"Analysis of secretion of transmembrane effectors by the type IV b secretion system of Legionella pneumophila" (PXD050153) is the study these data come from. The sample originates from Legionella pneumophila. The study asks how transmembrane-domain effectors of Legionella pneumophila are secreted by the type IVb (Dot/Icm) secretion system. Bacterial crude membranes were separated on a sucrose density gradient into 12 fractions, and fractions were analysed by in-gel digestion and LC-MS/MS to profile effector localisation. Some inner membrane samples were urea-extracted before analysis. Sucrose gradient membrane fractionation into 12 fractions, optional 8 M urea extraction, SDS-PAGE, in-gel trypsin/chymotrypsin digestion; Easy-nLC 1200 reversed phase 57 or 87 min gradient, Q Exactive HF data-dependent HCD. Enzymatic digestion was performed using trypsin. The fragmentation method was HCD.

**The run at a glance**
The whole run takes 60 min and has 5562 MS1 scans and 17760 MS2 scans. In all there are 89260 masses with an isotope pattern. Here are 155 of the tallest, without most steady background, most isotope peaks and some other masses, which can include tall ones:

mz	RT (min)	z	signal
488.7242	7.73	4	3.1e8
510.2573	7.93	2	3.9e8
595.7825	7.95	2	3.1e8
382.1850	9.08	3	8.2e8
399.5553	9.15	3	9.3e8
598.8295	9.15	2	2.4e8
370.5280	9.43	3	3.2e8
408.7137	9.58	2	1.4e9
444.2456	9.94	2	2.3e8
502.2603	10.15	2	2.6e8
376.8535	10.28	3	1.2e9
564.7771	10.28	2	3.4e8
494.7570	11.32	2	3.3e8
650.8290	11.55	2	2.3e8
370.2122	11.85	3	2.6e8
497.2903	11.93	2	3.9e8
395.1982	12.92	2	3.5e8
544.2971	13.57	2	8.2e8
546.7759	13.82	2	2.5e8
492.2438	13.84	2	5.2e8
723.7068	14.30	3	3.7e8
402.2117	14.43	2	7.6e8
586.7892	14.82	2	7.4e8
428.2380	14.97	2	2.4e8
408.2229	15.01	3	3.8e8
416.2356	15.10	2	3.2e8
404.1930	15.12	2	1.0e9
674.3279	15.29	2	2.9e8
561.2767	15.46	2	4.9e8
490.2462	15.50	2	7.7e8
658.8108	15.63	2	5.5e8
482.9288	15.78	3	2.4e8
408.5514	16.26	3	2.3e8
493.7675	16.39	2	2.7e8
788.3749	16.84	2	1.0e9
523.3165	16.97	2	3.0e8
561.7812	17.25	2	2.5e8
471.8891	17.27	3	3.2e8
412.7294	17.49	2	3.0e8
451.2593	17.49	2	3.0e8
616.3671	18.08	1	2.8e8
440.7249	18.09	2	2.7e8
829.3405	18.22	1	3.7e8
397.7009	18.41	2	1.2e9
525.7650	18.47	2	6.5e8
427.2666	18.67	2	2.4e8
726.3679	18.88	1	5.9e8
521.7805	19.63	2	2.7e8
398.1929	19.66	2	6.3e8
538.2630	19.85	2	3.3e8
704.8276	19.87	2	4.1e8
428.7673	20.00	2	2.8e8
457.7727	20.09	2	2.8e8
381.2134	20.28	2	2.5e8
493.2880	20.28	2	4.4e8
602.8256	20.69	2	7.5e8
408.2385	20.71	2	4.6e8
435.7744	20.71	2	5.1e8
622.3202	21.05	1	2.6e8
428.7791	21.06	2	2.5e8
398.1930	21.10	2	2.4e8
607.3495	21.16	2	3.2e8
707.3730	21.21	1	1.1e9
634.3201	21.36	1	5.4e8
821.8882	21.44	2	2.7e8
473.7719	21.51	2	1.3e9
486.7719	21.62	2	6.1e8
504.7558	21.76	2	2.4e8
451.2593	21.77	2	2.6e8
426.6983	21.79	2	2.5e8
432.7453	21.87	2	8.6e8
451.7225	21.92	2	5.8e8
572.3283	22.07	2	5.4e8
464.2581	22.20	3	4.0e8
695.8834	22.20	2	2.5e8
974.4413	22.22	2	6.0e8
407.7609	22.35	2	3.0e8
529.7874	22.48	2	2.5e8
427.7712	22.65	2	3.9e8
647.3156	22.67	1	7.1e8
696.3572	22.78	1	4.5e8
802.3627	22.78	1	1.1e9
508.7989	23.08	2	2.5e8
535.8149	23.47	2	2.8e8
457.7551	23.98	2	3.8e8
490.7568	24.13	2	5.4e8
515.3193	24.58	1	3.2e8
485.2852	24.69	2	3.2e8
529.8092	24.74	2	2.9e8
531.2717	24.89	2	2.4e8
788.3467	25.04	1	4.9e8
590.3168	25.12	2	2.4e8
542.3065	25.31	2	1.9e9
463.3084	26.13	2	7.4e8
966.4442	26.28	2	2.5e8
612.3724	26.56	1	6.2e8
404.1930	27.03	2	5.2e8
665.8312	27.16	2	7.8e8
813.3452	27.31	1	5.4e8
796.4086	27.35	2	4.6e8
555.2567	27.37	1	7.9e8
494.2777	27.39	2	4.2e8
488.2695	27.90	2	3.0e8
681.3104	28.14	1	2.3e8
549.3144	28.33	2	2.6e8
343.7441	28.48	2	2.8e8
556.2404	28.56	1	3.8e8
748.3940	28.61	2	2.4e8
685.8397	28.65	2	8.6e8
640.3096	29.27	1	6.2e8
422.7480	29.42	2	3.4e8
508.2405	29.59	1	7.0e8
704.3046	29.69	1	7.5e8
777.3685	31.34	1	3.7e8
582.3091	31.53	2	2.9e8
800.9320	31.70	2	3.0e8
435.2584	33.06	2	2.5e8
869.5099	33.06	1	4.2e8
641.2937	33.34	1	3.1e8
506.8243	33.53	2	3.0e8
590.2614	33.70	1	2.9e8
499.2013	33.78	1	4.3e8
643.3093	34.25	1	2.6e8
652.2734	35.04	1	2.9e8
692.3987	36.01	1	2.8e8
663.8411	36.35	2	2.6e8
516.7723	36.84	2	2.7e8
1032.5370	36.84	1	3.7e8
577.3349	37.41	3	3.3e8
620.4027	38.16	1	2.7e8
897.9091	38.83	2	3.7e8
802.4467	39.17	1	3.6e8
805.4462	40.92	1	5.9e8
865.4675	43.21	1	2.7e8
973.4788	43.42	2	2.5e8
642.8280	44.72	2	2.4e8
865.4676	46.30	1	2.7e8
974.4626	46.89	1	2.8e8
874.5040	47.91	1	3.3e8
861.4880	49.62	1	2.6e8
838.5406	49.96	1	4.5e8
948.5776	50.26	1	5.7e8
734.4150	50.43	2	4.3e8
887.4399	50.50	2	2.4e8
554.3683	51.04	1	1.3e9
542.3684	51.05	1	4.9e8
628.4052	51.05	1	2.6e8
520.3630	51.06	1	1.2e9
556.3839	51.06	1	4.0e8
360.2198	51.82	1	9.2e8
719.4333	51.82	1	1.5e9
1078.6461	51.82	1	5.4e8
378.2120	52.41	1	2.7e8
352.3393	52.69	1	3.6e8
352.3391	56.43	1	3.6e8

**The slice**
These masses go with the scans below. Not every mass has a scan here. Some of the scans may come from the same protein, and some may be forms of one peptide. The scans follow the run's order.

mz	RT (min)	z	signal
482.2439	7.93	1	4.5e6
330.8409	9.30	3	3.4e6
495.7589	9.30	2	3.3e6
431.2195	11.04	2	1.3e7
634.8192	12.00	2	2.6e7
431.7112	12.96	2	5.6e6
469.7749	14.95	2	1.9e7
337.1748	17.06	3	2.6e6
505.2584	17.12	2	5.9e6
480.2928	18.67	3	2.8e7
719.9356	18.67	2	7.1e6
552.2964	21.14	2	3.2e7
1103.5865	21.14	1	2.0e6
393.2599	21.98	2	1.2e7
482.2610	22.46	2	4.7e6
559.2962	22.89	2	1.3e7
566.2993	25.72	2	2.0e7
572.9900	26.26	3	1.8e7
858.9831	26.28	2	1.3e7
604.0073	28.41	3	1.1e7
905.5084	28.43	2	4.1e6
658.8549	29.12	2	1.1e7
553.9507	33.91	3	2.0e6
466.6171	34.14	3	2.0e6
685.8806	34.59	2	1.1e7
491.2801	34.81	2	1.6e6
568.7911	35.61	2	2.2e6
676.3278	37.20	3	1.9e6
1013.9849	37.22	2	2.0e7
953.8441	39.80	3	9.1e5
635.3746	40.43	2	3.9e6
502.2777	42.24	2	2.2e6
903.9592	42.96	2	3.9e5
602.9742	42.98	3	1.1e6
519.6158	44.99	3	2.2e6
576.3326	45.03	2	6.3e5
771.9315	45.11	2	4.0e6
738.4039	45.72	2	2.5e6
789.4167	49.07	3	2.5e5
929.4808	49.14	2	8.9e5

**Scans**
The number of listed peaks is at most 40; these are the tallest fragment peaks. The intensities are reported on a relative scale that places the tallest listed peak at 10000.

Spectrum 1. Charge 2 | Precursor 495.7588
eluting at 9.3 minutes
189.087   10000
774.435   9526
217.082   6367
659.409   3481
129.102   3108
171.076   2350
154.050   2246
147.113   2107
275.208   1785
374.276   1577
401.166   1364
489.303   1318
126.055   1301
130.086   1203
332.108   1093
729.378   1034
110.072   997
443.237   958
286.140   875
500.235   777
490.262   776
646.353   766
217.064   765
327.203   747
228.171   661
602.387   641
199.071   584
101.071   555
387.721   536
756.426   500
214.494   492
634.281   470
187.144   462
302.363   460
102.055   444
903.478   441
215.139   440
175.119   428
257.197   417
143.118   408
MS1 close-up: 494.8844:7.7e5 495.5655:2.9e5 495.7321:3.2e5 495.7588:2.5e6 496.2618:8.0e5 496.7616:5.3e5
Hits:
#1 SEDGLDVKK	99%
Annotation: 147.113 [y1] | 275.208 [y2] | 374.276 [y3] | 489.303 [y4] | 602.387 [y5] | 659.409 [y6] | 774.435 [y7] | 387.721 [y7²⁺] | 903.478 [y8] | 217.082 [b2] | 332.108 [b3] | 129.102 [y1-H2O] | 130.086 [y1-NH3] | 257.197 [y2-H2O] | 756.426 [y7-H2O] | 443.237 [y8-H2O²⁺] | 199.071 [b2-H2O] | 189.087 [a2] | 228.171 [VK internal] | 286.140 [DGL internal] | 401.166 [DGLD internal] | 102.055 [imm(E)]

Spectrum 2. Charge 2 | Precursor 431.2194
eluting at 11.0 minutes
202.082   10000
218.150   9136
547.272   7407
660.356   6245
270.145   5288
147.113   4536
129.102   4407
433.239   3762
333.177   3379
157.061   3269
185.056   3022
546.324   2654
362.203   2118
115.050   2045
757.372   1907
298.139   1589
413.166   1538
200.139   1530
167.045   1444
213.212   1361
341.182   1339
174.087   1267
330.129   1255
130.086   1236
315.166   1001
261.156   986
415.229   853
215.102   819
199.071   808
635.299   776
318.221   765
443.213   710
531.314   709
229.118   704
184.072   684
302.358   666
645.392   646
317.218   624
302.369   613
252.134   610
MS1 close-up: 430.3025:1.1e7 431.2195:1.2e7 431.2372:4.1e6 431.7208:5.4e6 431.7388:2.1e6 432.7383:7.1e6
Hits:
#1 SNLDVDAK	85%
Annotation: 147.113 [y1] | 218.150 [y2] | 333.177 [y3] | 547.272 [y5] | 660.356 [y6] | 202.082 [b2] | 315.166 [b3] | 129.102 [y1-H2O] | 130.086 [y1-NH3] | 200.139 [y2-H2O] | 757.372 [y7-NH3] | 184.072 [b2-H2O] | 185.056 [b2-NH3] | 298.139 [b3-NH3] | 413.166 [b4-NH3] | 174.087 [a2] | 215.102 [DV internal] | 229.118 [LD internal] | 330.129 [DVD internal] | 443.213 [LDVD internal]

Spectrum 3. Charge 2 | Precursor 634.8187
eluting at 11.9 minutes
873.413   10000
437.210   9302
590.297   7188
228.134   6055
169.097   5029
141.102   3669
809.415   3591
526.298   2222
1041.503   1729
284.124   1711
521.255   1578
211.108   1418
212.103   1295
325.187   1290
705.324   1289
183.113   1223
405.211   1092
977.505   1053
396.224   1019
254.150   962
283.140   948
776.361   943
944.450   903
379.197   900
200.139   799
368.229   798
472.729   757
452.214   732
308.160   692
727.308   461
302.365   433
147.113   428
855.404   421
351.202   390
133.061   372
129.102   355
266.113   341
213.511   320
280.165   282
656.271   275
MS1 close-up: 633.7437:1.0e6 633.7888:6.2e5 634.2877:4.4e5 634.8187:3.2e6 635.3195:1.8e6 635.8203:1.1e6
Hits:
#1 LNPAPADPM[+15.9949]QAK	99%
Annotation: 147.113 [y1] | 590.297 [y5] | 705.324 [y6] | 776.361 [y7] | 873.413 [y8] | 437.210 [y8²⁺] | 944.450 [y9] | 472.729 [y9²⁺] | 1041.503 [y10] | 521.255 [y10²⁺] | 228.134 [b2] | 325.187 [b3] | 396.224 [b4] | 129.102 [y1-H2O] | 526.298 [y5-CH4SO] | 809.415 [y8-CH4SO] | 855.404 [y8-H2O] | 405.211 [y8-CH4SO²⁺] | 977.505 [y10-CH4SO] | 211.108 [b2-NH3] | 308.160 [b3-NH3] | 379.197 [b4-NH3] | 200.139 [a2] | 368.229 [a4] | 141.102 [PA-CO internal] | 169.097 [PA internal] | 212.103 [NP internal] | 283.140 [NPA internal] | 284.124 [PAD internal] | 452.214 [PAPAD internal] | 656.271 [PADPM[+15.9949]Q internal]

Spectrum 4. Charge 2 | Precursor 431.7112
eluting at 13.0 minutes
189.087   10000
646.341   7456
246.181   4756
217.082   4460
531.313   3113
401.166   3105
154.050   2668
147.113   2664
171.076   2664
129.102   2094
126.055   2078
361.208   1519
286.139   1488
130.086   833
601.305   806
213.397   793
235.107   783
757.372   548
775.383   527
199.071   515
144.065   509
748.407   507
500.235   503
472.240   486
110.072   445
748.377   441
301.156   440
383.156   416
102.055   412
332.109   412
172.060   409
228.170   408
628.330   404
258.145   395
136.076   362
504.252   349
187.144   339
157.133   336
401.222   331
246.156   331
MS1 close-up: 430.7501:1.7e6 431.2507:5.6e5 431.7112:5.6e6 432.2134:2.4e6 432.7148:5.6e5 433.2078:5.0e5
Compared with scan 1, this peptide measures about 128.10 Da lighter. Recurring here: scan 1's b2, b3 and y1. Shifted by that mass: scan 1's y3 to 246.181 (y2 here), y4 to 361.208 (y3 here), y6 to 531.313 (y5 here), y7 to 646.341 (y6 here), y8 to 775.383 (y7 here).
Hits:
#1 SEDGLDVK	99%
Annotation: 147.113 [y1] | 246.181 [y2] | 361.208 [y3] | 531.313 [y5] | 646.341 [y6] | 775.383 [y7] | 217.082 [b2] | 332.109 [b3] | 129.102 [y1-H2O] | 130.086 [y1-NH3] | 228.170 [y2-H2O] | 628.330 [y6-H2O] | 757.372 [y7-H2O] | 199.071 [b2-H2O] | 189.087 [a2] | 286.139 [DGL internal] | 401.166 [DGLD internal] | 102.055 [imm(E)]

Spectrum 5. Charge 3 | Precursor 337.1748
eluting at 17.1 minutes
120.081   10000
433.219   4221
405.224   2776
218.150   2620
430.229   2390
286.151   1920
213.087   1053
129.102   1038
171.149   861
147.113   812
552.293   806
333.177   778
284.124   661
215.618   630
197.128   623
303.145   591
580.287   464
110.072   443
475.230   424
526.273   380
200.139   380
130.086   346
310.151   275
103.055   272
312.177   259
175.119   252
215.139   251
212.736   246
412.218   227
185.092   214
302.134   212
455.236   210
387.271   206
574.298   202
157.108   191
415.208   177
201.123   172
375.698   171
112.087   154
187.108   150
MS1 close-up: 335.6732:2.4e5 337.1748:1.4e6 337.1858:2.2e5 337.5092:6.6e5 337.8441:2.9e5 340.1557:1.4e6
Hits:
#1 REFFPDAK	99%
Annotation: 147.113 [y1] | 218.150 [y2] | 333.177 [y3] | 430.229 [y4] | 215.618 [y4²⁺] | 286.151 [b2] | 433.219 [b3] | 580.287 [b4] | 129.102 [y1-H2O] | 130.086 [y1-NH3] | 200.139 [y2-H2O] | 201.123 [y2-NH3] | 412.218 [y4-H2O] | 415.208 [b3-H2O] | 405.224 [a3] | 552.293 [a4] | 185.092 [PD-CO internal] | 213.087 [PD internal] | 284.124 [PDA internal] | 112.087 [imm(R-NH3)] | 120.081 [imm(F)]

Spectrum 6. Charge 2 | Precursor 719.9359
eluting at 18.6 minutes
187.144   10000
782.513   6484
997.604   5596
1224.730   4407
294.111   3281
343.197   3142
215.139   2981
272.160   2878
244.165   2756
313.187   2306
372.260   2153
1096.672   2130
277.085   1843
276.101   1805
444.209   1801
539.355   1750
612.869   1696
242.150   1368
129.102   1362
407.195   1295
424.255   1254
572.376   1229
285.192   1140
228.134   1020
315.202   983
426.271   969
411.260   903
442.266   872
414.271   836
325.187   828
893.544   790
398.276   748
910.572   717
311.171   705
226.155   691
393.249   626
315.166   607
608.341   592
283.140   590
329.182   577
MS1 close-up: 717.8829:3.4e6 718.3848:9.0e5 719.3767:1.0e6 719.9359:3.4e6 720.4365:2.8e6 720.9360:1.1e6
Hits:
#1 TIGAVSQPITVKPK	99%
Annotation: 244.165 [y2] | 372.260 [y3] | 572.376 [y5] | 782.513 [y7] | 910.572 [y8] | 997.604 [y9] | 1096.672 [y10] | 1224.730 [y12] | 612.869 [y12²⁺] | 215.139 [b2] | 272.160 [b3] | 343.197 [b4] | 442.266 [b5] | 129.102 [y1-H2O] | 226.155 [y2-H2O] | 893.544 [y8-NH3] | 325.187 [b4-H2O] | 424.255 [b5-H2O] | 187.144 [a2] | 315.202 [a4] | 414.271 [a5] | 228.134 [GAV internal] | 242.150 [IGA internal] | 315.166 [VSQ internal] | 411.260 [PITV internal] | 426.271 [TVKP internal] | 539.355 [PITVK internal]

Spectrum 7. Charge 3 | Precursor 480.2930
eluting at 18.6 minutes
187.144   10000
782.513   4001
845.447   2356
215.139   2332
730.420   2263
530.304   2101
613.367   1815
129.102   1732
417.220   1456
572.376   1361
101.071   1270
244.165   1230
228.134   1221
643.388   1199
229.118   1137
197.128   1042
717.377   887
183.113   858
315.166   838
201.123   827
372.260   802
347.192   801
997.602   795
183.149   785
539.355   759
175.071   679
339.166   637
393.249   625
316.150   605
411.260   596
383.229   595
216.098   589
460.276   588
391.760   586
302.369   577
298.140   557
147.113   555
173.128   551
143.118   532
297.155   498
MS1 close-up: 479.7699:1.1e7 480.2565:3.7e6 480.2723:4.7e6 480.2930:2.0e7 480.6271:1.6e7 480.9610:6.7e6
Same neutral mass as scan 6, in a different charge state and at about the same time. The peaks in common include scan 6's b2, y2, y3, y5, y7 and y9.
Hits:
#1 TIGAVSQPITVKPK	99%
Annotation: 147.113 [y1] | 244.165 [y2] | 372.260 [y3] | 572.376 [y5] | 782.513 [y7] | 391.760 [y7²⁺] | 997.602 [y9] | 215.139 [b2] | 129.102 [y1-H2O] | 197.128 [b2-H2O] | 187.144 [a2] | 173.128 [TV-CO internal] | 183.113 [TV-H2O internal] | 201.123 [TV internal] | 216.098 [SQ internal] | 228.134 [GAV internal] | 297.155 [VSQ-H2O internal] | 315.166 [VSQ internal] | 411.260 [PITV internal] | 539.355 [PITVK internal] | 101.071 [imm(Q)]

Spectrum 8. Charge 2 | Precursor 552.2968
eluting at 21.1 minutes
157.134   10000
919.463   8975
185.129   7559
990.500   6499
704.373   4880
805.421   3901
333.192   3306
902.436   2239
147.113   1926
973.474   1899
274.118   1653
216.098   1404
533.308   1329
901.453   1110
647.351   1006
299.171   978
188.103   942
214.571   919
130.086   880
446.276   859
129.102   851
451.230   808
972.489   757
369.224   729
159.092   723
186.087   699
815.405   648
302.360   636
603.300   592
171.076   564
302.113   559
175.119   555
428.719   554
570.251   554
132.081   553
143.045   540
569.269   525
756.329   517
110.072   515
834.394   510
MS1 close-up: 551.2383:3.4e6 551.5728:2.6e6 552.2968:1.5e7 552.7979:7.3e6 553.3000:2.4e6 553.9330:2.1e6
Hits:
#1 IANTGNSLWK	99%
Annotation: 147.113 [y1] | 333.192 [y2] | 446.276 [y3] | 533.308 [y4] | 647.351 [y5] | 704.373 [y6] | 805.421 [y7] | 919.463 [y8] | 990.500 [y9] | 185.129 [b2] | 299.171 [b3] | 129.102 [y1-H2O] | 130.086 [y1-NH3] | 901.453 [y8-H2O] | 902.436 [y8-NH3] | 451.230 [y8-H2O²⁺] | 972.489 [y9-H2O] | 973.474 [y9-NH3] | 157.134 [a2] | 186.087 [AN internal] | 188.103 [NT-CO internal] | 216.098 [NT internal] | 159.092 [imm(W)]

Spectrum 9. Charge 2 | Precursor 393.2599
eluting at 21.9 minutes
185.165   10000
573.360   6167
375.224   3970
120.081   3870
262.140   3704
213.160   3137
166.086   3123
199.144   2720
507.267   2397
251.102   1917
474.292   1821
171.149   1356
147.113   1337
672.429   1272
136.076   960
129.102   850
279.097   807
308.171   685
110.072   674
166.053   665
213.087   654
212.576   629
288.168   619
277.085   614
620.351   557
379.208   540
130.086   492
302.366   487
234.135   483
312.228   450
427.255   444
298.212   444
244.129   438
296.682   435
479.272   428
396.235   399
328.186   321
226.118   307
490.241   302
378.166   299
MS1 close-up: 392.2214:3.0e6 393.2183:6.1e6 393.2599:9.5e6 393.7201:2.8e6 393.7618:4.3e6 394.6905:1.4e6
Hits:
#1 LVVVIDK	99%
Annotation: 147.113 [y1] | 262.140 [y2] | 375.224 [y3] | 474.292 [y4] | 573.360 [y5] | 672.429 [y6] | 213.160 [b2] | 312.228 [b3] | 129.102 [y1-H2O] | 130.086 [y1-NH3] | 244.129 [y2-H2O] | 185.165 [a2] | 171.149 [VV-CO internal] | 199.144 [VV internal] | 298.212 [VVV internal] | 328.186 [VID internal] | 427.255 [VVID internal]

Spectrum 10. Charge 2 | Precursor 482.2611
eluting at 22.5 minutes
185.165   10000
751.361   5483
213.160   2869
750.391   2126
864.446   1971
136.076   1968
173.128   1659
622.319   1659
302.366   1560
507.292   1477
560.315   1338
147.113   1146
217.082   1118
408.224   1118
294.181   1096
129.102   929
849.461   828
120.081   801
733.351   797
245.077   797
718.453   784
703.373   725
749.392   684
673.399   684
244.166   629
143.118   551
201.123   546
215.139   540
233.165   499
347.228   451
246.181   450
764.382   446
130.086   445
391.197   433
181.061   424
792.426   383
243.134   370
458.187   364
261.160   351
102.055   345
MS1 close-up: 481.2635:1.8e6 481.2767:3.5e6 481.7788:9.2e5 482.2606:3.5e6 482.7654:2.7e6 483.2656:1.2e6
Hits:
#1 VLEDVNFK	99%
Annotation: 147.113 [y1] | 294.181 [y2] | 408.224 [y3] | 507.292 [y4] | 622.319 [y5] | 751.361 [y6] | 864.446 [y7] | 213.160 [b2] | 129.102 [y1-H2O] | 130.086 [y1-NH3] | 391.197 [y3-NH3] | 733.351 [y6-H2O] | 185.165 [a2] | 215.139 [LE-CO internal] | 217.082 [ED-CO internal] | 243.134 [LE internal] | 245.077 [ED internal] | 458.187 [EDVN internal] | 102.055 [imm(E)] | 120.081 [imm(F)]

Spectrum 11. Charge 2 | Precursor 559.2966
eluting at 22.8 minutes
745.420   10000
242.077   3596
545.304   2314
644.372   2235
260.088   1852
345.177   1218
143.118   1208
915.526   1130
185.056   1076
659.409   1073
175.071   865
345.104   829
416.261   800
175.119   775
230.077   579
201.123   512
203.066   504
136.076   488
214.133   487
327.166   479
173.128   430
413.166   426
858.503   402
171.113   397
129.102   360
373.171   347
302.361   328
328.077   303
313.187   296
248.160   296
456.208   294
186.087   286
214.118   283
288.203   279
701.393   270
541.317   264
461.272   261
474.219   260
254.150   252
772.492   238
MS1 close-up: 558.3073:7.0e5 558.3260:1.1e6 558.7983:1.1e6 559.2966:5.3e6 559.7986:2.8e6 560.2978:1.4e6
Hits:
#1 DSGITVEQLR	99%
Annotation: 175.119 [y1] | 288.203 [y2] | 416.261 [y3] | 545.304 [y4] | 644.372 [y5] | 745.420 [y6] | 858.503 [y7] | 915.526 [y8] | 203.066 [b2] | 260.088 [b3] | 373.171 [b4] | 474.219 [b5] | 185.056 [b2-H2O] | 242.077 [b3-H2O] | 456.208 [b5-H2O] | 175.071 [a2] | 345.177 [a4] | 143.118 [GI-CO internal] | 171.113 [GI internal] | 173.128 [TV-CO internal] | 201.123 [TV internal]

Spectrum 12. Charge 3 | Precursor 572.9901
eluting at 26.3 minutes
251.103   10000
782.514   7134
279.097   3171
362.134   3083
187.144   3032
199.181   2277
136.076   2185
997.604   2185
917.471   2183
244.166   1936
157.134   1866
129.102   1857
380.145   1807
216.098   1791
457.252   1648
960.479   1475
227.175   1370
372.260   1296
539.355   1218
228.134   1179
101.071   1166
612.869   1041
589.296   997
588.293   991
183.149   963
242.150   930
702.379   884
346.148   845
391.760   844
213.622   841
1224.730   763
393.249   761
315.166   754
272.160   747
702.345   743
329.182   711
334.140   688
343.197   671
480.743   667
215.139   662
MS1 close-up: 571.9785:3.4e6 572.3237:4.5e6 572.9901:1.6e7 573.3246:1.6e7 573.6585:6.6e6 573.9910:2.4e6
Relative to scan 6, this peptide measures about 278.09 Da heavier. The peaks in common include scan 6's y2, y3, y7, y9, y12 and y12²⁺.
Hits:
#1 DYTIGAVSQPITVKPK	90%
Annotation: 244.166 [y2] | 372.260 [y3] | 782.514 [y7] | 391.760 [y7²⁺] | 997.604 [y9] | 1224.730 [y12] | 612.869 [y12²⁺] | 279.097 [b2] | 380.145 [b3] | 129.102 [y1-H2O] | 362.134 [b3-H2O] | 702.345 [b7-H2O] | 251.103 [a2] | 187.144 [TI-CO internal] | 215.139 [TI internal] | 216.098 [SQ internal] | 228.134 [GAV internal] | 242.150 [IGA internal] | 272.160 [TIG internal] | 315.166 [VSQ internal] | 343.197 [TIGA internal] | 539.355 [PITVK internal] | 101.071 [imm(Q)] | 136.076 [imm(Y)]

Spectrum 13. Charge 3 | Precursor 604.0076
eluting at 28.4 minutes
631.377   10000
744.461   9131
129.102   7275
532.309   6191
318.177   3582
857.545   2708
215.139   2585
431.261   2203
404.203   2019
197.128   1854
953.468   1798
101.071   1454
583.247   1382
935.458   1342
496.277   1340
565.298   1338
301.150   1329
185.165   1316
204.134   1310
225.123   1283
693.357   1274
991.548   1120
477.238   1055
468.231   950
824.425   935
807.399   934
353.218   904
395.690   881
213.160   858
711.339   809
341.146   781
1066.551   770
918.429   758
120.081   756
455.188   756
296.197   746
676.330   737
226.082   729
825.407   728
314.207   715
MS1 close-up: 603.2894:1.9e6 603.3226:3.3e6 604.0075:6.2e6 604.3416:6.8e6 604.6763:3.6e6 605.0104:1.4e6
Hits:
#1 ELKPDQNQLIVTLNGK	99%
Annotation: 204.134 [y2] | 318.177 [y3] | 431.261 [y4] | 532.309 [y5] | 631.377 [y6] | 744.461 [y7] | 857.545 [y8] | 825.407 [b7] | 953.468 [b8] | 477.238 [b8²⁺] | 1066.551 [b9] | 129.102 [y1-H2O] | 301.150 [y3-NH3] | 225.123 [b2-H2O] | 353.218 [b3-H2O] | 565.298 [b5-H2O] | 693.357 [b6-H2O] | 807.399 [b7-H2O] | 404.203 [b7-H2O²⁺] | 935.458 [b8-H2O] | 468.231 [b8-H2O²⁺] | 215.139 [a2] | 185.165 [IV-CO internal] | 213.160 [IV internal] | 296.197 [IVT-H2O internal] | 314.207 [IVT internal] | 341.146 [PDQ internal] | 455.188 [PDQN internal] | 583.247 [PDQNQ internal] | 101.071 [imm(Q)]

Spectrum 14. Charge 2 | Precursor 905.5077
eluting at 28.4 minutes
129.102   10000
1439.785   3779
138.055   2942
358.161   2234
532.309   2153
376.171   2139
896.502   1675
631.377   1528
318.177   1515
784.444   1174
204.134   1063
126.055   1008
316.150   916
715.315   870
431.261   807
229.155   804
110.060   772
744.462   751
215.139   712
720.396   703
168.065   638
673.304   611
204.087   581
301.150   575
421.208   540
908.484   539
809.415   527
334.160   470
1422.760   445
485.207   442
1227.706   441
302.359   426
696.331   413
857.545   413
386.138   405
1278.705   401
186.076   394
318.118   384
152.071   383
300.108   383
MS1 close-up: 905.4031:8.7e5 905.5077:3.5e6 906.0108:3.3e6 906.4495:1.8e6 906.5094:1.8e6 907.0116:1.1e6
Same neutral mass as scan 13, in a different charge state and at about the same time. The peaks in common include that scan's y2, y3, y4, y5, y6, y7 and y8.
Hits:
#1 ELKPDQNQLIVTLNGK	99%
Annotation: 204.134 [y2] | 318.177 [y3] | 431.261 [y4] | 532.309 [y5] | 631.377 [y6] | 744.462 [y7] | 857.545 [y8] | 1227.706 [y11] | 1439.785 [y13] | 720.396 [y13²⁺] | 784.444 [y14²⁺] | 1278.705 [b11] | 129.102 [y1-H2O] | 301.150 [y3-NH3] | 1422.760 [y13-NH3] | 215.139 [a2] | 896.502 [precursor-H2O²⁺] | 696.331 [PDQNQL internal]

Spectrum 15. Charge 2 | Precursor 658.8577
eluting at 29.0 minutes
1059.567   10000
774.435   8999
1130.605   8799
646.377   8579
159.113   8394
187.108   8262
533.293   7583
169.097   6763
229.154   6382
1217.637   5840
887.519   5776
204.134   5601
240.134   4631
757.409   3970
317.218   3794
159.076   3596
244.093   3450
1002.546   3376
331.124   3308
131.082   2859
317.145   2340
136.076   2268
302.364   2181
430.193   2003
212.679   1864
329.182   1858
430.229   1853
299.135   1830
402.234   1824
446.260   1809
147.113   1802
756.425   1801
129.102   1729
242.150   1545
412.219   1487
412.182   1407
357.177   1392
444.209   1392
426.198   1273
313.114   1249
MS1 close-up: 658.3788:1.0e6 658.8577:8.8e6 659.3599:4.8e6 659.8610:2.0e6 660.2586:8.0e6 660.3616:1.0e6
Hits:
#1 VSAGDIQLSELGK	99%
Annotation: 147.113 [y1] | 204.134 [y2] | 317.218 [y3] | 446.260 [y4] | 533.293 [y5] | 646.377 [y6] | 774.435 [y7] | 887.519 [y8] | 1002.546 [y9] | 1059.567 [y10] | 1130.605 [y11] | 1217.637 [y12] | 187.108 [b2] | 430.193 [b5] | 129.102 [y1-H2O] | 756.425 [y7-H2O] | 757.409 [y7-NH3] | 169.097 [b2-H2O] | 240.134 [b3-H2O] | 412.182 [b5-H2O] | 159.113 [a2] | 131.082 [SA-CO internal] | 159.076 [SA internal] | 242.150 [IQ internal] | 244.093 [AGD internal] | 329.182 [QLS internal] | 331.124 [SAGD internal] | 357.177 [DIQ internal]

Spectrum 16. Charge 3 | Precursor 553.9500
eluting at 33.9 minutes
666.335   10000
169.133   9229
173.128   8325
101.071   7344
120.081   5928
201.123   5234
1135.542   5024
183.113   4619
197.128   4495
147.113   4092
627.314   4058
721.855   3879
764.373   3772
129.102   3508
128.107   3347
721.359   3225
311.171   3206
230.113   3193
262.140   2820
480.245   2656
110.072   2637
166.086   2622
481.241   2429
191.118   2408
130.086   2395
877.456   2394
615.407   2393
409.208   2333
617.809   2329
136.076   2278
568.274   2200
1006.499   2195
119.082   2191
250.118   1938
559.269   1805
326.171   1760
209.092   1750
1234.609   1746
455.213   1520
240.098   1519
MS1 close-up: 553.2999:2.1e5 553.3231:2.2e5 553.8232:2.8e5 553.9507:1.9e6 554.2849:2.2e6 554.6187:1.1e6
Hits:
#1 VTQPVEELHFAFDK	99%
Annotation: 147.113 [y1] | 262.140 [y2] | 409.208 [y3] | 480.245 [y4] | 627.314 [y5] | 764.373 [y6] | 877.456 [y7] | 1006.499 [y8] | 1135.542 [y9] | 568.274 [y9²⁺] | 1234.609 [y10] | 617.809 [y10²⁺] | 666.335 [y11²⁺] | 201.123 [b2] | 129.102 [y1-H2O] | 130.086 [y1-NH3] | 559.269 [y9-H2O²⁺] | 721.359 [y12-H2O²⁺] | 721.855 [y12-NH3²⁺] | 183.113 [b2-H2O] | 311.171 [b3-H2O] | 173.128 [a2] | 169.133 [PV-CO internal] | 197.128 [PV internal] | 230.113 [TQ internal] | 326.171 [PVE internal] | 455.213 [PVEE internal] | 101.071 [imm(Q)] | 110.072 [imm(H)] | 120.081 [imm(F)]

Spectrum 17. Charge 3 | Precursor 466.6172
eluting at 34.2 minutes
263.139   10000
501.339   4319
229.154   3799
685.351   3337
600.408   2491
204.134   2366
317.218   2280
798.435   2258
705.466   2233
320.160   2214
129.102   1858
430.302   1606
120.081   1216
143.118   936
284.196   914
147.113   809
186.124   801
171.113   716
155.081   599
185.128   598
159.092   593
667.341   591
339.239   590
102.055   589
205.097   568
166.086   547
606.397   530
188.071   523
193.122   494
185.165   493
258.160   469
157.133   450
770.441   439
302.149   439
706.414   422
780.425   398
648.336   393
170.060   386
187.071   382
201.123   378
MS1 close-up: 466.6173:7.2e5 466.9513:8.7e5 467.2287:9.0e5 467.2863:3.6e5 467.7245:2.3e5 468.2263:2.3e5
Hits:
#1 KLQEGEIVALLGK	99%
Annotation: 147.113 [y1] | 204.134 [y2] | 317.218 [y3] | 430.302 [y4] | 501.339 [y5] | 600.408 [y6] | 685.351 [b6] | 798.435 [b7] | 129.102 [y1-H2O] | 186.124 [y2-H2O] | 667.341 [b6-H2O] | 780.425 [b7-H2O] | 770.441 [a7] | 284.196 [IVA internal] | 102.055 [imm(E)]

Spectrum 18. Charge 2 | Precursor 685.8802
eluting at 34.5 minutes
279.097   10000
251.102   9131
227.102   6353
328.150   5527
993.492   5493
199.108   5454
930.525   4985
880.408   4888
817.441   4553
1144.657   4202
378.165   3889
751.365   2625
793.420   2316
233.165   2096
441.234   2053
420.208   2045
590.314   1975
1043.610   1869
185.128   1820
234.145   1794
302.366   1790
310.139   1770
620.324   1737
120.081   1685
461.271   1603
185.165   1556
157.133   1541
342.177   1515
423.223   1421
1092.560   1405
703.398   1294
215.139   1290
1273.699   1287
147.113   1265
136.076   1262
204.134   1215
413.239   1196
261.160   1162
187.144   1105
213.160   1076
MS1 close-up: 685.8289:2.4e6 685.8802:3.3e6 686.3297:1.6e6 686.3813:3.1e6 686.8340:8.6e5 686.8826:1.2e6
Hits:
#1 PETIINIENLSK	99%
Annotation: 147.113 [y1] | 234.145 [y2] | 461.271 [y4] | 590.314 [y5] | 703.398 [y6] | 817.441 [y7] | 930.525 [y8] | 1043.610 [y9] | 1144.657 [y10] | 1273.699 [y11] | 227.102 [b2] | 328.150 [b3] | 441.234 [b4] | 310.139 [b3-H2O] | 423.223 [b4-H2O] | 199.108 [a2] | 413.239 [a4] | 187.144 [TI-CO internal] | 215.139 [TI internal]
Looks chimeric with: DYVIEMSLSEGK, charge 2, m/z 685.83; its peaks: 204.134 [y2] | 279.097 [b2] | 378.165 [b3] | 420.208 [y4] | 620.324 [y6] | 751.365 [y7] | 880.408 [y8] | 993.492 [y9] | 1092.560 [y10]

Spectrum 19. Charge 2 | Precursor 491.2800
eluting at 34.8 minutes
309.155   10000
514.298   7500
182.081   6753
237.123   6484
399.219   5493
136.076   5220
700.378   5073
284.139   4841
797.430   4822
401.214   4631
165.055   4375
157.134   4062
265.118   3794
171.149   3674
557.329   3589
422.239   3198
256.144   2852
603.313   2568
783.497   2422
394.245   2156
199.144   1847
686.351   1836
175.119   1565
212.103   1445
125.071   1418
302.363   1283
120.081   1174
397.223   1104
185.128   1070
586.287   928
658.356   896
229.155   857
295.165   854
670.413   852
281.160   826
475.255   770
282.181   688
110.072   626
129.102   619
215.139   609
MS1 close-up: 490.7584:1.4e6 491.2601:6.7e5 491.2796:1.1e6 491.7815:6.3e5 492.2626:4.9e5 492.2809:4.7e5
Hits:
#1 ALPWLPER	50%
#2 AIPWLPER	50%
I/L variants: identical fragment masses.
Annotation under the best match: 175.119 [y1] | 401.214 [y3] | 514.298 [y4] | 700.378 [y5] | 797.430 [y6] | 399.219 [y6²⁺] | 185.128 [b2] | 282.181 [b3] | 157.134 [a2] | 397.223 [LPW internal]

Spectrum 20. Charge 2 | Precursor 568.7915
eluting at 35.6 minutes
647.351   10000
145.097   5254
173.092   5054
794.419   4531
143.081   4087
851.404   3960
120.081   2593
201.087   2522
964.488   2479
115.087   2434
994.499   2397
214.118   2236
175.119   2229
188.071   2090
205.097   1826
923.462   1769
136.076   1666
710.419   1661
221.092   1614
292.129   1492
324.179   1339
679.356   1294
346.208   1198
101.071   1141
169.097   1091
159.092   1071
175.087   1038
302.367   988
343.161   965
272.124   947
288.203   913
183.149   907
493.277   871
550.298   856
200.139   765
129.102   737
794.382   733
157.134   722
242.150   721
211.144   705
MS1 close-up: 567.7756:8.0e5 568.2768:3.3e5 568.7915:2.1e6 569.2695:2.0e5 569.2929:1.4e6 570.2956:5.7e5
Hits:
#1 TALGDWFAQK	99%
Annotation: 346.208 [y3] | 493.277 [y4] | 679.356 [y5] | 794.382 [y6] | 851.404 [y7] | 964.488 [y8] | 173.092 [b2] | 129.102 [y1-H2O] | 145.097 [a2] | 242.150 [ALG internal] | 101.071 [imm(Q)] | 120.081 [imm(F)] | 159.092 [imm(W)]

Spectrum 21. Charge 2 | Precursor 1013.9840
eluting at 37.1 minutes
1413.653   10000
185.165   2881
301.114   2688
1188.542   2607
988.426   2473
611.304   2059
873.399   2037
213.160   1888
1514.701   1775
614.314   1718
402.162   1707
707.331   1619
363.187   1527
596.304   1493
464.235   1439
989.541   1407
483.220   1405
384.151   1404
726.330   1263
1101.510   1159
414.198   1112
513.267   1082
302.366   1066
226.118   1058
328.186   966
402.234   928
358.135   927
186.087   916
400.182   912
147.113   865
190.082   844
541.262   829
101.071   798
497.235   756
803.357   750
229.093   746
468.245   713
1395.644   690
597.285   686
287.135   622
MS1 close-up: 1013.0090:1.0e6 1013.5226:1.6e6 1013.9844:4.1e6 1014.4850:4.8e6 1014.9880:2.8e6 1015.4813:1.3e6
Hits:
#1 VLDGQTPQSLDFDFTSEK	99%
Annotation: 147.113 [y1] | 363.187 [y3] | 464.235 [y4] | 611.304 [y5] | 726.330 [y6] | 873.399 [y7] | 988.426 [y8] | 1101.510 [y9] | 1188.542 [y10] | 1413.653 [y12] | 707.331 [y12²⁺] | 1514.701 [y13] | 213.160 [b2] | 328.186 [b3] | 513.267 [b5] | 614.314 [b6] | 1395.644 [y12-H2O] | 596.304 [b6-H2O] | 597.285 [b6-NH3] | 185.165 [a2] | 186.087 [GQ internal] | 226.118 [PQ internal] | 287.135 [GQT internal] | 301.114 [DGQ internal] | 402.162 [DGQT internal] | 414.198 [LDGQ internal] | 541.262 [PQSLD internal] | 101.071 [imm(Q)]

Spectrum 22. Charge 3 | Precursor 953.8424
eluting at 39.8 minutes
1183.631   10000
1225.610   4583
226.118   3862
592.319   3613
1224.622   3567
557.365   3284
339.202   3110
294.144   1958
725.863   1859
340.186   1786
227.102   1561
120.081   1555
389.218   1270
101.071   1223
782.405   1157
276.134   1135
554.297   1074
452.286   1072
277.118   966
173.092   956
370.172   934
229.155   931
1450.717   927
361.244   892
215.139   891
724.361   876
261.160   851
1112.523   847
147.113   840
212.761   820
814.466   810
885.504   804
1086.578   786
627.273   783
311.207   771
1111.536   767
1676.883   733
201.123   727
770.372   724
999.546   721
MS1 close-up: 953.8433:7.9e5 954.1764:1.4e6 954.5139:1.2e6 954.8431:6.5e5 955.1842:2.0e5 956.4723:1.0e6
Hits:
#1 TASQLTSDGHLLPQ[+0.9840]IIPSNAEQPVTLK	80%
Annotation: 147.113 [y1] | 361.244 [y3] | 557.365 [y5] | 814.466 [y7] | 885.504 [y8] | 999.546 [y9] | 1086.578 [y10] | 1183.631 [y11] | 592.319 [y11²⁺] | 173.092 [b2] | 1111.536 [b11] | 1224.622 [b12] | 1450.717 [b14] | 725.863 [b14²⁺] | 782.405 [b15²⁺] | 1676.883 [b16] | 370.172 [b4-H2O] | 201.123 [VT internal] | 215.139 [LT internal] | 226.118 [QP internal] | 227.102 [PQ[+0.9840] internal] | 340.186 [LPQ[+0.9840] internal] | 627.273 [PSNAEQ internal] | 101.071 [imm(Q)]

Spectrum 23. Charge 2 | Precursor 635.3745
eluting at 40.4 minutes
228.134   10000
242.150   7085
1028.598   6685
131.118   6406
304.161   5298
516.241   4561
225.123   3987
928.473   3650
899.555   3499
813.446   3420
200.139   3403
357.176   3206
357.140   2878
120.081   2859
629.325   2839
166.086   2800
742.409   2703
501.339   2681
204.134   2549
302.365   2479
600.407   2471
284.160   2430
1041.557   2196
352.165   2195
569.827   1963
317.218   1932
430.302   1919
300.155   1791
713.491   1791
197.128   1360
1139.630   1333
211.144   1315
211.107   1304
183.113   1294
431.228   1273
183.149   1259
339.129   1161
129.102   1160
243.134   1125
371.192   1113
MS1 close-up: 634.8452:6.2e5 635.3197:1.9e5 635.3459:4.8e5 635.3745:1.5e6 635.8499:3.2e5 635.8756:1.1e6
Compared with scan 17, this peptide measures about 128.10 Da lighter. Recurring here: scan 17's y2, y3, y4, y5 and y6.
Hits:
#1 LQEGEIVALLGK	99%
Annotation: 204.134 [y2] | 317.218 [y3] | 430.302 [y4] | 501.339 [y5] | 600.407 [y6] | 713.491 [y7] | 899.555 [y9] | 1028.598 [y10] | 242.150 [b2] | 371.192 [b3] | 129.102 [y1-H2O] | 1139.630 [y11-NH3] | 569.827 [y11-H2O²⁺] | 225.123 [b2-NH3] | 300.155 [GEI internal]

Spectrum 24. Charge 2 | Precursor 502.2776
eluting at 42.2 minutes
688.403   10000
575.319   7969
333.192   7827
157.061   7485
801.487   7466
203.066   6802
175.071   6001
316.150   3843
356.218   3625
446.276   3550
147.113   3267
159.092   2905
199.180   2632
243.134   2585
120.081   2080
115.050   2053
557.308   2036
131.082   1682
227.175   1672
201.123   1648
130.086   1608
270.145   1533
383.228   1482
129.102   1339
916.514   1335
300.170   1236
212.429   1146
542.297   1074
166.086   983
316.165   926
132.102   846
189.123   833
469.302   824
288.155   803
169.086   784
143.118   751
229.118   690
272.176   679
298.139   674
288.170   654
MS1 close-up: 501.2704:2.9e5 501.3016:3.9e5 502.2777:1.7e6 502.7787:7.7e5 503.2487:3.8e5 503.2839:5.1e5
Hits:
#1 SDLLELWK	99%
Annotation: 147.113 [y1] | 333.192 [y2] | 446.276 [y3] | 575.319 [y4] | 688.403 [y5] | 801.487 [y6] | 916.514 [y7] | 203.066 [b2] | 316.150 [b3] | 129.102 [y1-H2O] | 130.086 [y1-NH3] | 316.165 [y2-NH3] | 557.308 [y4-H2O] | 298.139 [b3-H2O] | 175.071 [a2] | 288.155 [a3] | 199.180 [LL-CO internal] | 201.123 [DL-CO internal] | 227.175 [LL internal] | 229.118 [DL internal] | 243.134 [LE internal] | 272.176 [LW-CO internal] | 300.170 [LW internal] | 356.218 [LLE internal] | 469.302 [LLEL internal] | 542.297 [LELW internal] | 159.092 [imm(W)]

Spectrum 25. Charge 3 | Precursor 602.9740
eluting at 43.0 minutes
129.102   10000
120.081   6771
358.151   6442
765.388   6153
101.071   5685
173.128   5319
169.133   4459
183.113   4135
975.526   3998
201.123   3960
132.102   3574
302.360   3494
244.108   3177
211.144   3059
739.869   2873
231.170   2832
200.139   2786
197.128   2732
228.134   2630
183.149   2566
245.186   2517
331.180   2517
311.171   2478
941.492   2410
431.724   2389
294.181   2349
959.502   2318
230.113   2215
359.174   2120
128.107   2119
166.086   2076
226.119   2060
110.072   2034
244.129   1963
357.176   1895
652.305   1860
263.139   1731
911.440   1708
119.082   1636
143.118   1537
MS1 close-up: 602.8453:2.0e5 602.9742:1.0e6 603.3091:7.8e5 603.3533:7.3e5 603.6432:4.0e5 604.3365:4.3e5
Against scan 16, this peptide measures about 147.07 Da heavier. Shared peaks include scan 16's b2. Moved by the same mass, divided by the ion's charge: scan 16's y1 to 294.181 (y2 here), y6 to 911.440 (y7 here), y11²⁺ to 739.869 (y12²⁺ here).
Hits:
#1 VTQPVEELHFAFDKF	90%
Annotation: 166.086 [y1] | 294.181 [y2] | 911.440 [y7] | 739.869 [y12²⁺] | 201.123 [b2] | 183.113 [b2-H2O] | 311.171 [b3-H2O] | 173.128 [a2] | 101.071 [imm(Q)] | 110.072 [imm(H)] | 120.081 [imm(F)]

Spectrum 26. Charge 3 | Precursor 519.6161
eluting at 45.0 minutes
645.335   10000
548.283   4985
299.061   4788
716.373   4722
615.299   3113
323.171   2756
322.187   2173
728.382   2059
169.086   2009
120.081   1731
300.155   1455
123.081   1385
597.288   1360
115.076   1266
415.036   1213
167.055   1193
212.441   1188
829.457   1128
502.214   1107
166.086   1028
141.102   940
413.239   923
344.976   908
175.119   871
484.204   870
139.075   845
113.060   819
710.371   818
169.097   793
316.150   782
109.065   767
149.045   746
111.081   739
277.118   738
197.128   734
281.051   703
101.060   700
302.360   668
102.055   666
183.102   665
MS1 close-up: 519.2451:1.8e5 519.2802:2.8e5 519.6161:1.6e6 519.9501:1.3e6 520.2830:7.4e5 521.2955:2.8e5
Hits:
#1 ISDLGELIAPPEFR	99%
Annotation: 175.119 [y1] | 322.187 [y2] | 548.283 [y4] | 645.335 [y5] | 323.171 [y5²⁺] | 716.373 [y6] | 829.457 [y7] | 316.150 [b3] | 615.299 [b6] | 728.382 [b7] | 597.288 [b6-H2O] | 710.371 [b7-H2O] | 141.102 [AP-CO internal] | 169.097 [AP internal] | 277.118 [EF internal] | 300.155 [LGE internal] | 413.239 [LGEL internal] | 102.055 [imm(E)] | 120.081 [imm(F)]

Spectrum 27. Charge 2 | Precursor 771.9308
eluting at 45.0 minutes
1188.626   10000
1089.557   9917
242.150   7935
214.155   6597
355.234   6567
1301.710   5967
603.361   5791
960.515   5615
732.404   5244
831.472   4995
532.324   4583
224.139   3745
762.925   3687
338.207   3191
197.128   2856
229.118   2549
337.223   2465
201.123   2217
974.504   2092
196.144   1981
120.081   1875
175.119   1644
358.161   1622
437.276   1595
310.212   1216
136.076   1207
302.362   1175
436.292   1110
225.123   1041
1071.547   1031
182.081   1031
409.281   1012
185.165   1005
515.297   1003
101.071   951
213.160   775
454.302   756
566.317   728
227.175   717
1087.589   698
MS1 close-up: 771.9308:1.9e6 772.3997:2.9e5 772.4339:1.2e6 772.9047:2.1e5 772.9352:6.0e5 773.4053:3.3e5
Hits:
#1 QLIVEEVEAPLFR	99%
Annotation: 175.119 [y1] | 532.324 [y4] | 603.361 [y5] | 732.404 [y6] | 831.472 [y7] | 960.515 [y8] | 1089.557 [y9] | 1188.626 [y10] | 1301.710 [y11] | 242.150 [b2] | 355.234 [b3] | 454.302 [b4] | 515.297 [y4-NH3] | 1071.547 [y9-H2O] | 224.139 [b2-H2O] | 225.123 [b2-NH3] | 337.223 [b3-H2O] | 338.207 [b3-NH3] | 436.292 [b4-H2O] | 437.276 [b4-NH3] | 566.317 [b5-NH3] | 101.071 [a1] | 214.155 [a2] | 762.925 [precursor-H2O²⁺] | 185.165 [IV-CO internal] | 201.123 [VE-CO internal] | 213.160 [IV internal] | 227.175 [LI internal] | 229.118 [VE internal] | 358.161 [VEE internal] | 120.081 [imm(F)]

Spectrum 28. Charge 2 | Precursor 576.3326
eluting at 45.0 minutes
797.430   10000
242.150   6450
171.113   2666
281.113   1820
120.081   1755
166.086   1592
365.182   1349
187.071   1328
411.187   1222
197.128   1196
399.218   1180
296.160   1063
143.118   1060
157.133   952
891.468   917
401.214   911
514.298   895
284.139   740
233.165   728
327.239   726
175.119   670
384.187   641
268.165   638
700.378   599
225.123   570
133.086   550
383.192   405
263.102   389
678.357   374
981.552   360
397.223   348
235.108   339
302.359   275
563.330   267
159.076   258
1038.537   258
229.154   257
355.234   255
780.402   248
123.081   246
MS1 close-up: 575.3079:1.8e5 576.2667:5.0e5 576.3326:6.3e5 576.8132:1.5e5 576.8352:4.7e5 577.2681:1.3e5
Hits:
#1 GLALPWLPER	50%
#2 GLAIPWLPER	50%
I/L variants: identical fragment masses.
Annotation under the best match: 175.119 [y1] | 401.214 [y3] | 514.298 [y4] | 700.378 [y5] | 797.430 [y6] | 399.218 [y6²⁺] | 981.552 [y8] | 171.113 [b2] | 242.150 [b3] | 355.234 [b4] | 384.187 [y3-NH3] | 780.402 [y6-NH3] | 143.118 [a2] | 327.239 [a4] | 284.139 [PW internal] | 397.223 [LPW internal]

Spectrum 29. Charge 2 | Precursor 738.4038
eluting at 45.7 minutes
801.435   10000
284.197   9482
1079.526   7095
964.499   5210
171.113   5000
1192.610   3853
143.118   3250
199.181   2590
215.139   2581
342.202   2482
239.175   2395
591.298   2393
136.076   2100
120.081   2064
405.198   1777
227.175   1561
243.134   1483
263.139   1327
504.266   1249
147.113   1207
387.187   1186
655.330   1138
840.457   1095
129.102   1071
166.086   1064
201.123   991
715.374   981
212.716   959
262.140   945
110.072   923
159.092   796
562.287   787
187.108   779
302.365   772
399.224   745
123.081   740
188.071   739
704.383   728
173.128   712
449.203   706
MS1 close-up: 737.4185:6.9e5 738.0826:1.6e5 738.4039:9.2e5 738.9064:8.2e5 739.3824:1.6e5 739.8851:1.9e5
Hits:
#1 GLLLDYPLSVE[+14.0157]DK	90%
Annotation: 147.113 [y1] | 262.140 [y2] | 405.198 [y3] | 504.266 [y4] | 591.298 [y5] | 704.383 [y6] | 801.435 [y7] | 964.499 [y8] | 1079.526 [y9] | 1192.610 [y10] | 171.113 [b2] | 284.197 [b3] | 129.102 [y1-H2O] | 387.187 [y3-H2O] | 143.118 [a2] | 173.128 [LS-CO internal] | 187.108 [SV internal] | 199.181 [LL-CO internal] | 201.123 [LS internal] | 215.139 [VE[+14.0157]-CO internal] | 227.175 [LL internal] | 243.134 [VE[+14.0157] internal] | 342.202 [LLD internal] | 655.330 [PLSVE[+14.0157]D internal] | 136.076 [imm(Y)]

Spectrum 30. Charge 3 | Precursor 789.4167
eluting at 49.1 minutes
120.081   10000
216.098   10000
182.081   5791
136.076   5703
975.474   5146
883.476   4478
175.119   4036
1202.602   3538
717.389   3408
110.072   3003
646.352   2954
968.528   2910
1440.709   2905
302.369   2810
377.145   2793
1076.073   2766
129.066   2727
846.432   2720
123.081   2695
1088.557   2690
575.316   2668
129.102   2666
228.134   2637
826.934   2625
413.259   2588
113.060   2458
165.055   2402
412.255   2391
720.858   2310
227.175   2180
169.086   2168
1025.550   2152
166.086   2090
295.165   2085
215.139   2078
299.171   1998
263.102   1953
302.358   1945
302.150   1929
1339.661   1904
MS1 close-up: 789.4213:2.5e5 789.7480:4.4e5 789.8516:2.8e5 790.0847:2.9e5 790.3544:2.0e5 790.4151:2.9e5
Hits:
#1 TNTNGILLVTHNIEEAATLADR	99%
Annotation: 175.119 [y1] | 575.316 [y5] | 646.352 [y6] | 717.389 [y7] | 846.432 [y8] | 975.474 [y9] | 1088.557 [y10] | 1202.602 [y11] | 1339.661 [y12] | 1440.709 [y13] | 720.858 [y13²⁺] | 826.934 [y15²⁺] | 883.476 [y16²⁺] | 968.528 [y18²⁺] | 1025.550 [y19²⁺] | 1076.073 [y20²⁺] | 216.098 [b2] | 215.139 [TL internal] | 227.175 [IL internal] | 228.134 [NI internal] | 110.072 [imm(H)]

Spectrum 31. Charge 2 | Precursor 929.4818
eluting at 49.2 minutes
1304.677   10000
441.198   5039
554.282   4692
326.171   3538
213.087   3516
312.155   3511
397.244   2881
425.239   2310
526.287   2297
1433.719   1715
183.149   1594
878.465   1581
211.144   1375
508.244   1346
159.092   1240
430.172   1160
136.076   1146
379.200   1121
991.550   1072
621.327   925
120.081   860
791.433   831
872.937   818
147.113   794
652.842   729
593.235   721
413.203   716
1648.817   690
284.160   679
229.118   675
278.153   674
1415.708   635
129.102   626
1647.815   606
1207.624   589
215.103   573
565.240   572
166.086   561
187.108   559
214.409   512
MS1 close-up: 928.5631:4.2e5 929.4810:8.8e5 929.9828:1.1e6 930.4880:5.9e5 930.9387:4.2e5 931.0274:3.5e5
Hits:
#1 LPDVEPSELSGLIETMK	99%
Annotation: 147.113 [y1] | 278.153 [y2] | 379.200 [y3] | 508.244 [y4] | 621.327 [y5] | 791.433 [y7] | 878.465 [y8] | 991.550 [y9] | 1207.624 [y11] | 1304.677 [y12] | 652.842 [y12²⁺] | 1433.719 [y13] | 1647.815 [y15] | 872.937 [y16²⁺] | 211.144 [b2] | 326.171 [b3] | 425.239 [b4] | 554.282 [b5] | 129.102 [y1-H2O] | 1415.708 [y13-H2O] | 183.149 [a2] | 397.244 [a4] | 526.287 [a5] | 187.108 [DV-CO internal] | 213.087 [PD internal] | 215.103 [DV internal] | 229.118 [VE internal] | 312.155 [PDV internal] | 413.203 [VEPS internal] | 441.198 [PDVE internal] | 1648.817 [y15 M+1]

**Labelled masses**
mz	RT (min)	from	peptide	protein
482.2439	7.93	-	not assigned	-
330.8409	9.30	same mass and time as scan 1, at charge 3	SEDGLDVKK	yidC
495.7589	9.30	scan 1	SEDGLDVKK	yidC
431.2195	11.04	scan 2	SNLDVDAK	yidC
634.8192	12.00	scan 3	LNPAPADPM[+15.9949]QAK	yidC
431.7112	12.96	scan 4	SEDGLDVK	yidC
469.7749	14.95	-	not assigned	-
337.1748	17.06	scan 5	REFFPDAK	Type II secretion system protein L (A0AAN5T0K9)
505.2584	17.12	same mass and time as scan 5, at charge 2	REFFPDAK	Type II secretion system protein L (A0AAN5T0K9)
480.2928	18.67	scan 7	TIGAVSQPITVKPK	yidC
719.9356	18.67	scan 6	TIGAVSQPITVKPK	yidC
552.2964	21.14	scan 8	IANTGNSLWK	yidC
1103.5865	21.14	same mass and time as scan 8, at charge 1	IANTGNSLWK	yidC
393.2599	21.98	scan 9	LVVVIDK	Type II secretion system protein L (A0AAN5T0K9)
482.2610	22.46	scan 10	VLEDVNFK	cmpD
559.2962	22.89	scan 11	DSGITVEQLR	Type II secretion system protein L (A0AAN5T0K9)
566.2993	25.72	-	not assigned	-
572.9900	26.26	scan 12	DYTIGAVSQPITVKPK	yidC
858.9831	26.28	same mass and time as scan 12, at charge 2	DYTIGAVSQPITVKPK	yidC
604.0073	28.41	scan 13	ELKPDQNQLIVTLNGK	yidC
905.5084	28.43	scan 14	ELKPDQNQLIVTLNGK	yidC
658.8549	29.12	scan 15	VSAGDIQLSELGK	cmpD
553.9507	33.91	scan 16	VTQPVEELHFAFDK	Type II secretion system protein L (A0AAN5T0K9)
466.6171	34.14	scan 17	KLQEGEIVALLGK	cmpD
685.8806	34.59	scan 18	PETIINIENLSK	cmpD
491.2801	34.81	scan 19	ALPWLPER (I or L uncertain)	Type II secretion system protein L (A0AAN5T0K9)
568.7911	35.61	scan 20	TALGDWFAQK	Mercuric reductase (A0AAN5T0P2)
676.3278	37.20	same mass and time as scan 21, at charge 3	VLDGQTPQSLDFDFTSEK	yidC
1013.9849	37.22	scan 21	VLDGQTPQSLDFDFTSEK	yidC
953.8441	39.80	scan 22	TASQLTSDGHLLPQ[+0.9840]IIPSNAEQPVTLK (uncertain)	yidC, if the peptide is right
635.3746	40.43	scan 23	LQEGEIVALLGK	cmpD
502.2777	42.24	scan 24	SDLLELWK	cmpD
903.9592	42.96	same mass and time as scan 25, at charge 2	VTQPVEELHFAFDKF	Type II secretion system protein L (A0AAN5T0K9)
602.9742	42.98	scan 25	VTQPVEELHFAFDKF	Type II secretion system protein L (A0AAN5T0K9)
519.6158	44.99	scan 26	ISDLGELIAPPEFR	Type II secretion system protein L (A0AAN5T0K9)
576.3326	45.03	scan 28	GLALPWLPER (I or L uncertain)	Type II secretion system protein L (A0AAN5T0K9)
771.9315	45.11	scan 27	QLIVEEVEAPLFR	Putative Fis-like DNA-binding protein (A0A2S6EYC0)
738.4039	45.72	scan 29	GLLLDYPLSVE[+14.0157]DK	yidC
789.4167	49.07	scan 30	TNTNGILLVTHNIEEAATLADR	cmpD
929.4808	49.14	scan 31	LPDVEPSELSGLIETMK	cmpD

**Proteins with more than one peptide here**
- Scans 1, 2, 3, 4, 6, 7, 8, 12, 13, 14, 21 and 29: 10 peptides of Membrane protein insertase YidC (yidC, Q5ZR81). These scans cover residues 96-108, 131-148, 152-176, 193-202, 251-258, 291-306 and 489-500 of its 556 residues. Scan 22 may belong here too.
- Scans 5, 9, 11, 16, 19, 25, 26 and 28: 8 peptides of Type II secretion system protein L (JBJ86_07570, A0AAN5T0K9). These scans cover residues 21-34, 61-70, 84-98, 106-112, 275-282 and 319-328 of its 379 residues.
- Scans 10, 15, 17, 18, 23, 24, 30 and 31: 8 peptides of ABC transporter ATP-binding protein (cmpD, A0A131N1D7). These scans cover residues 2-13, 25-44, 178-185, 189-210, 274-290 and 327-339 of its 432 residues.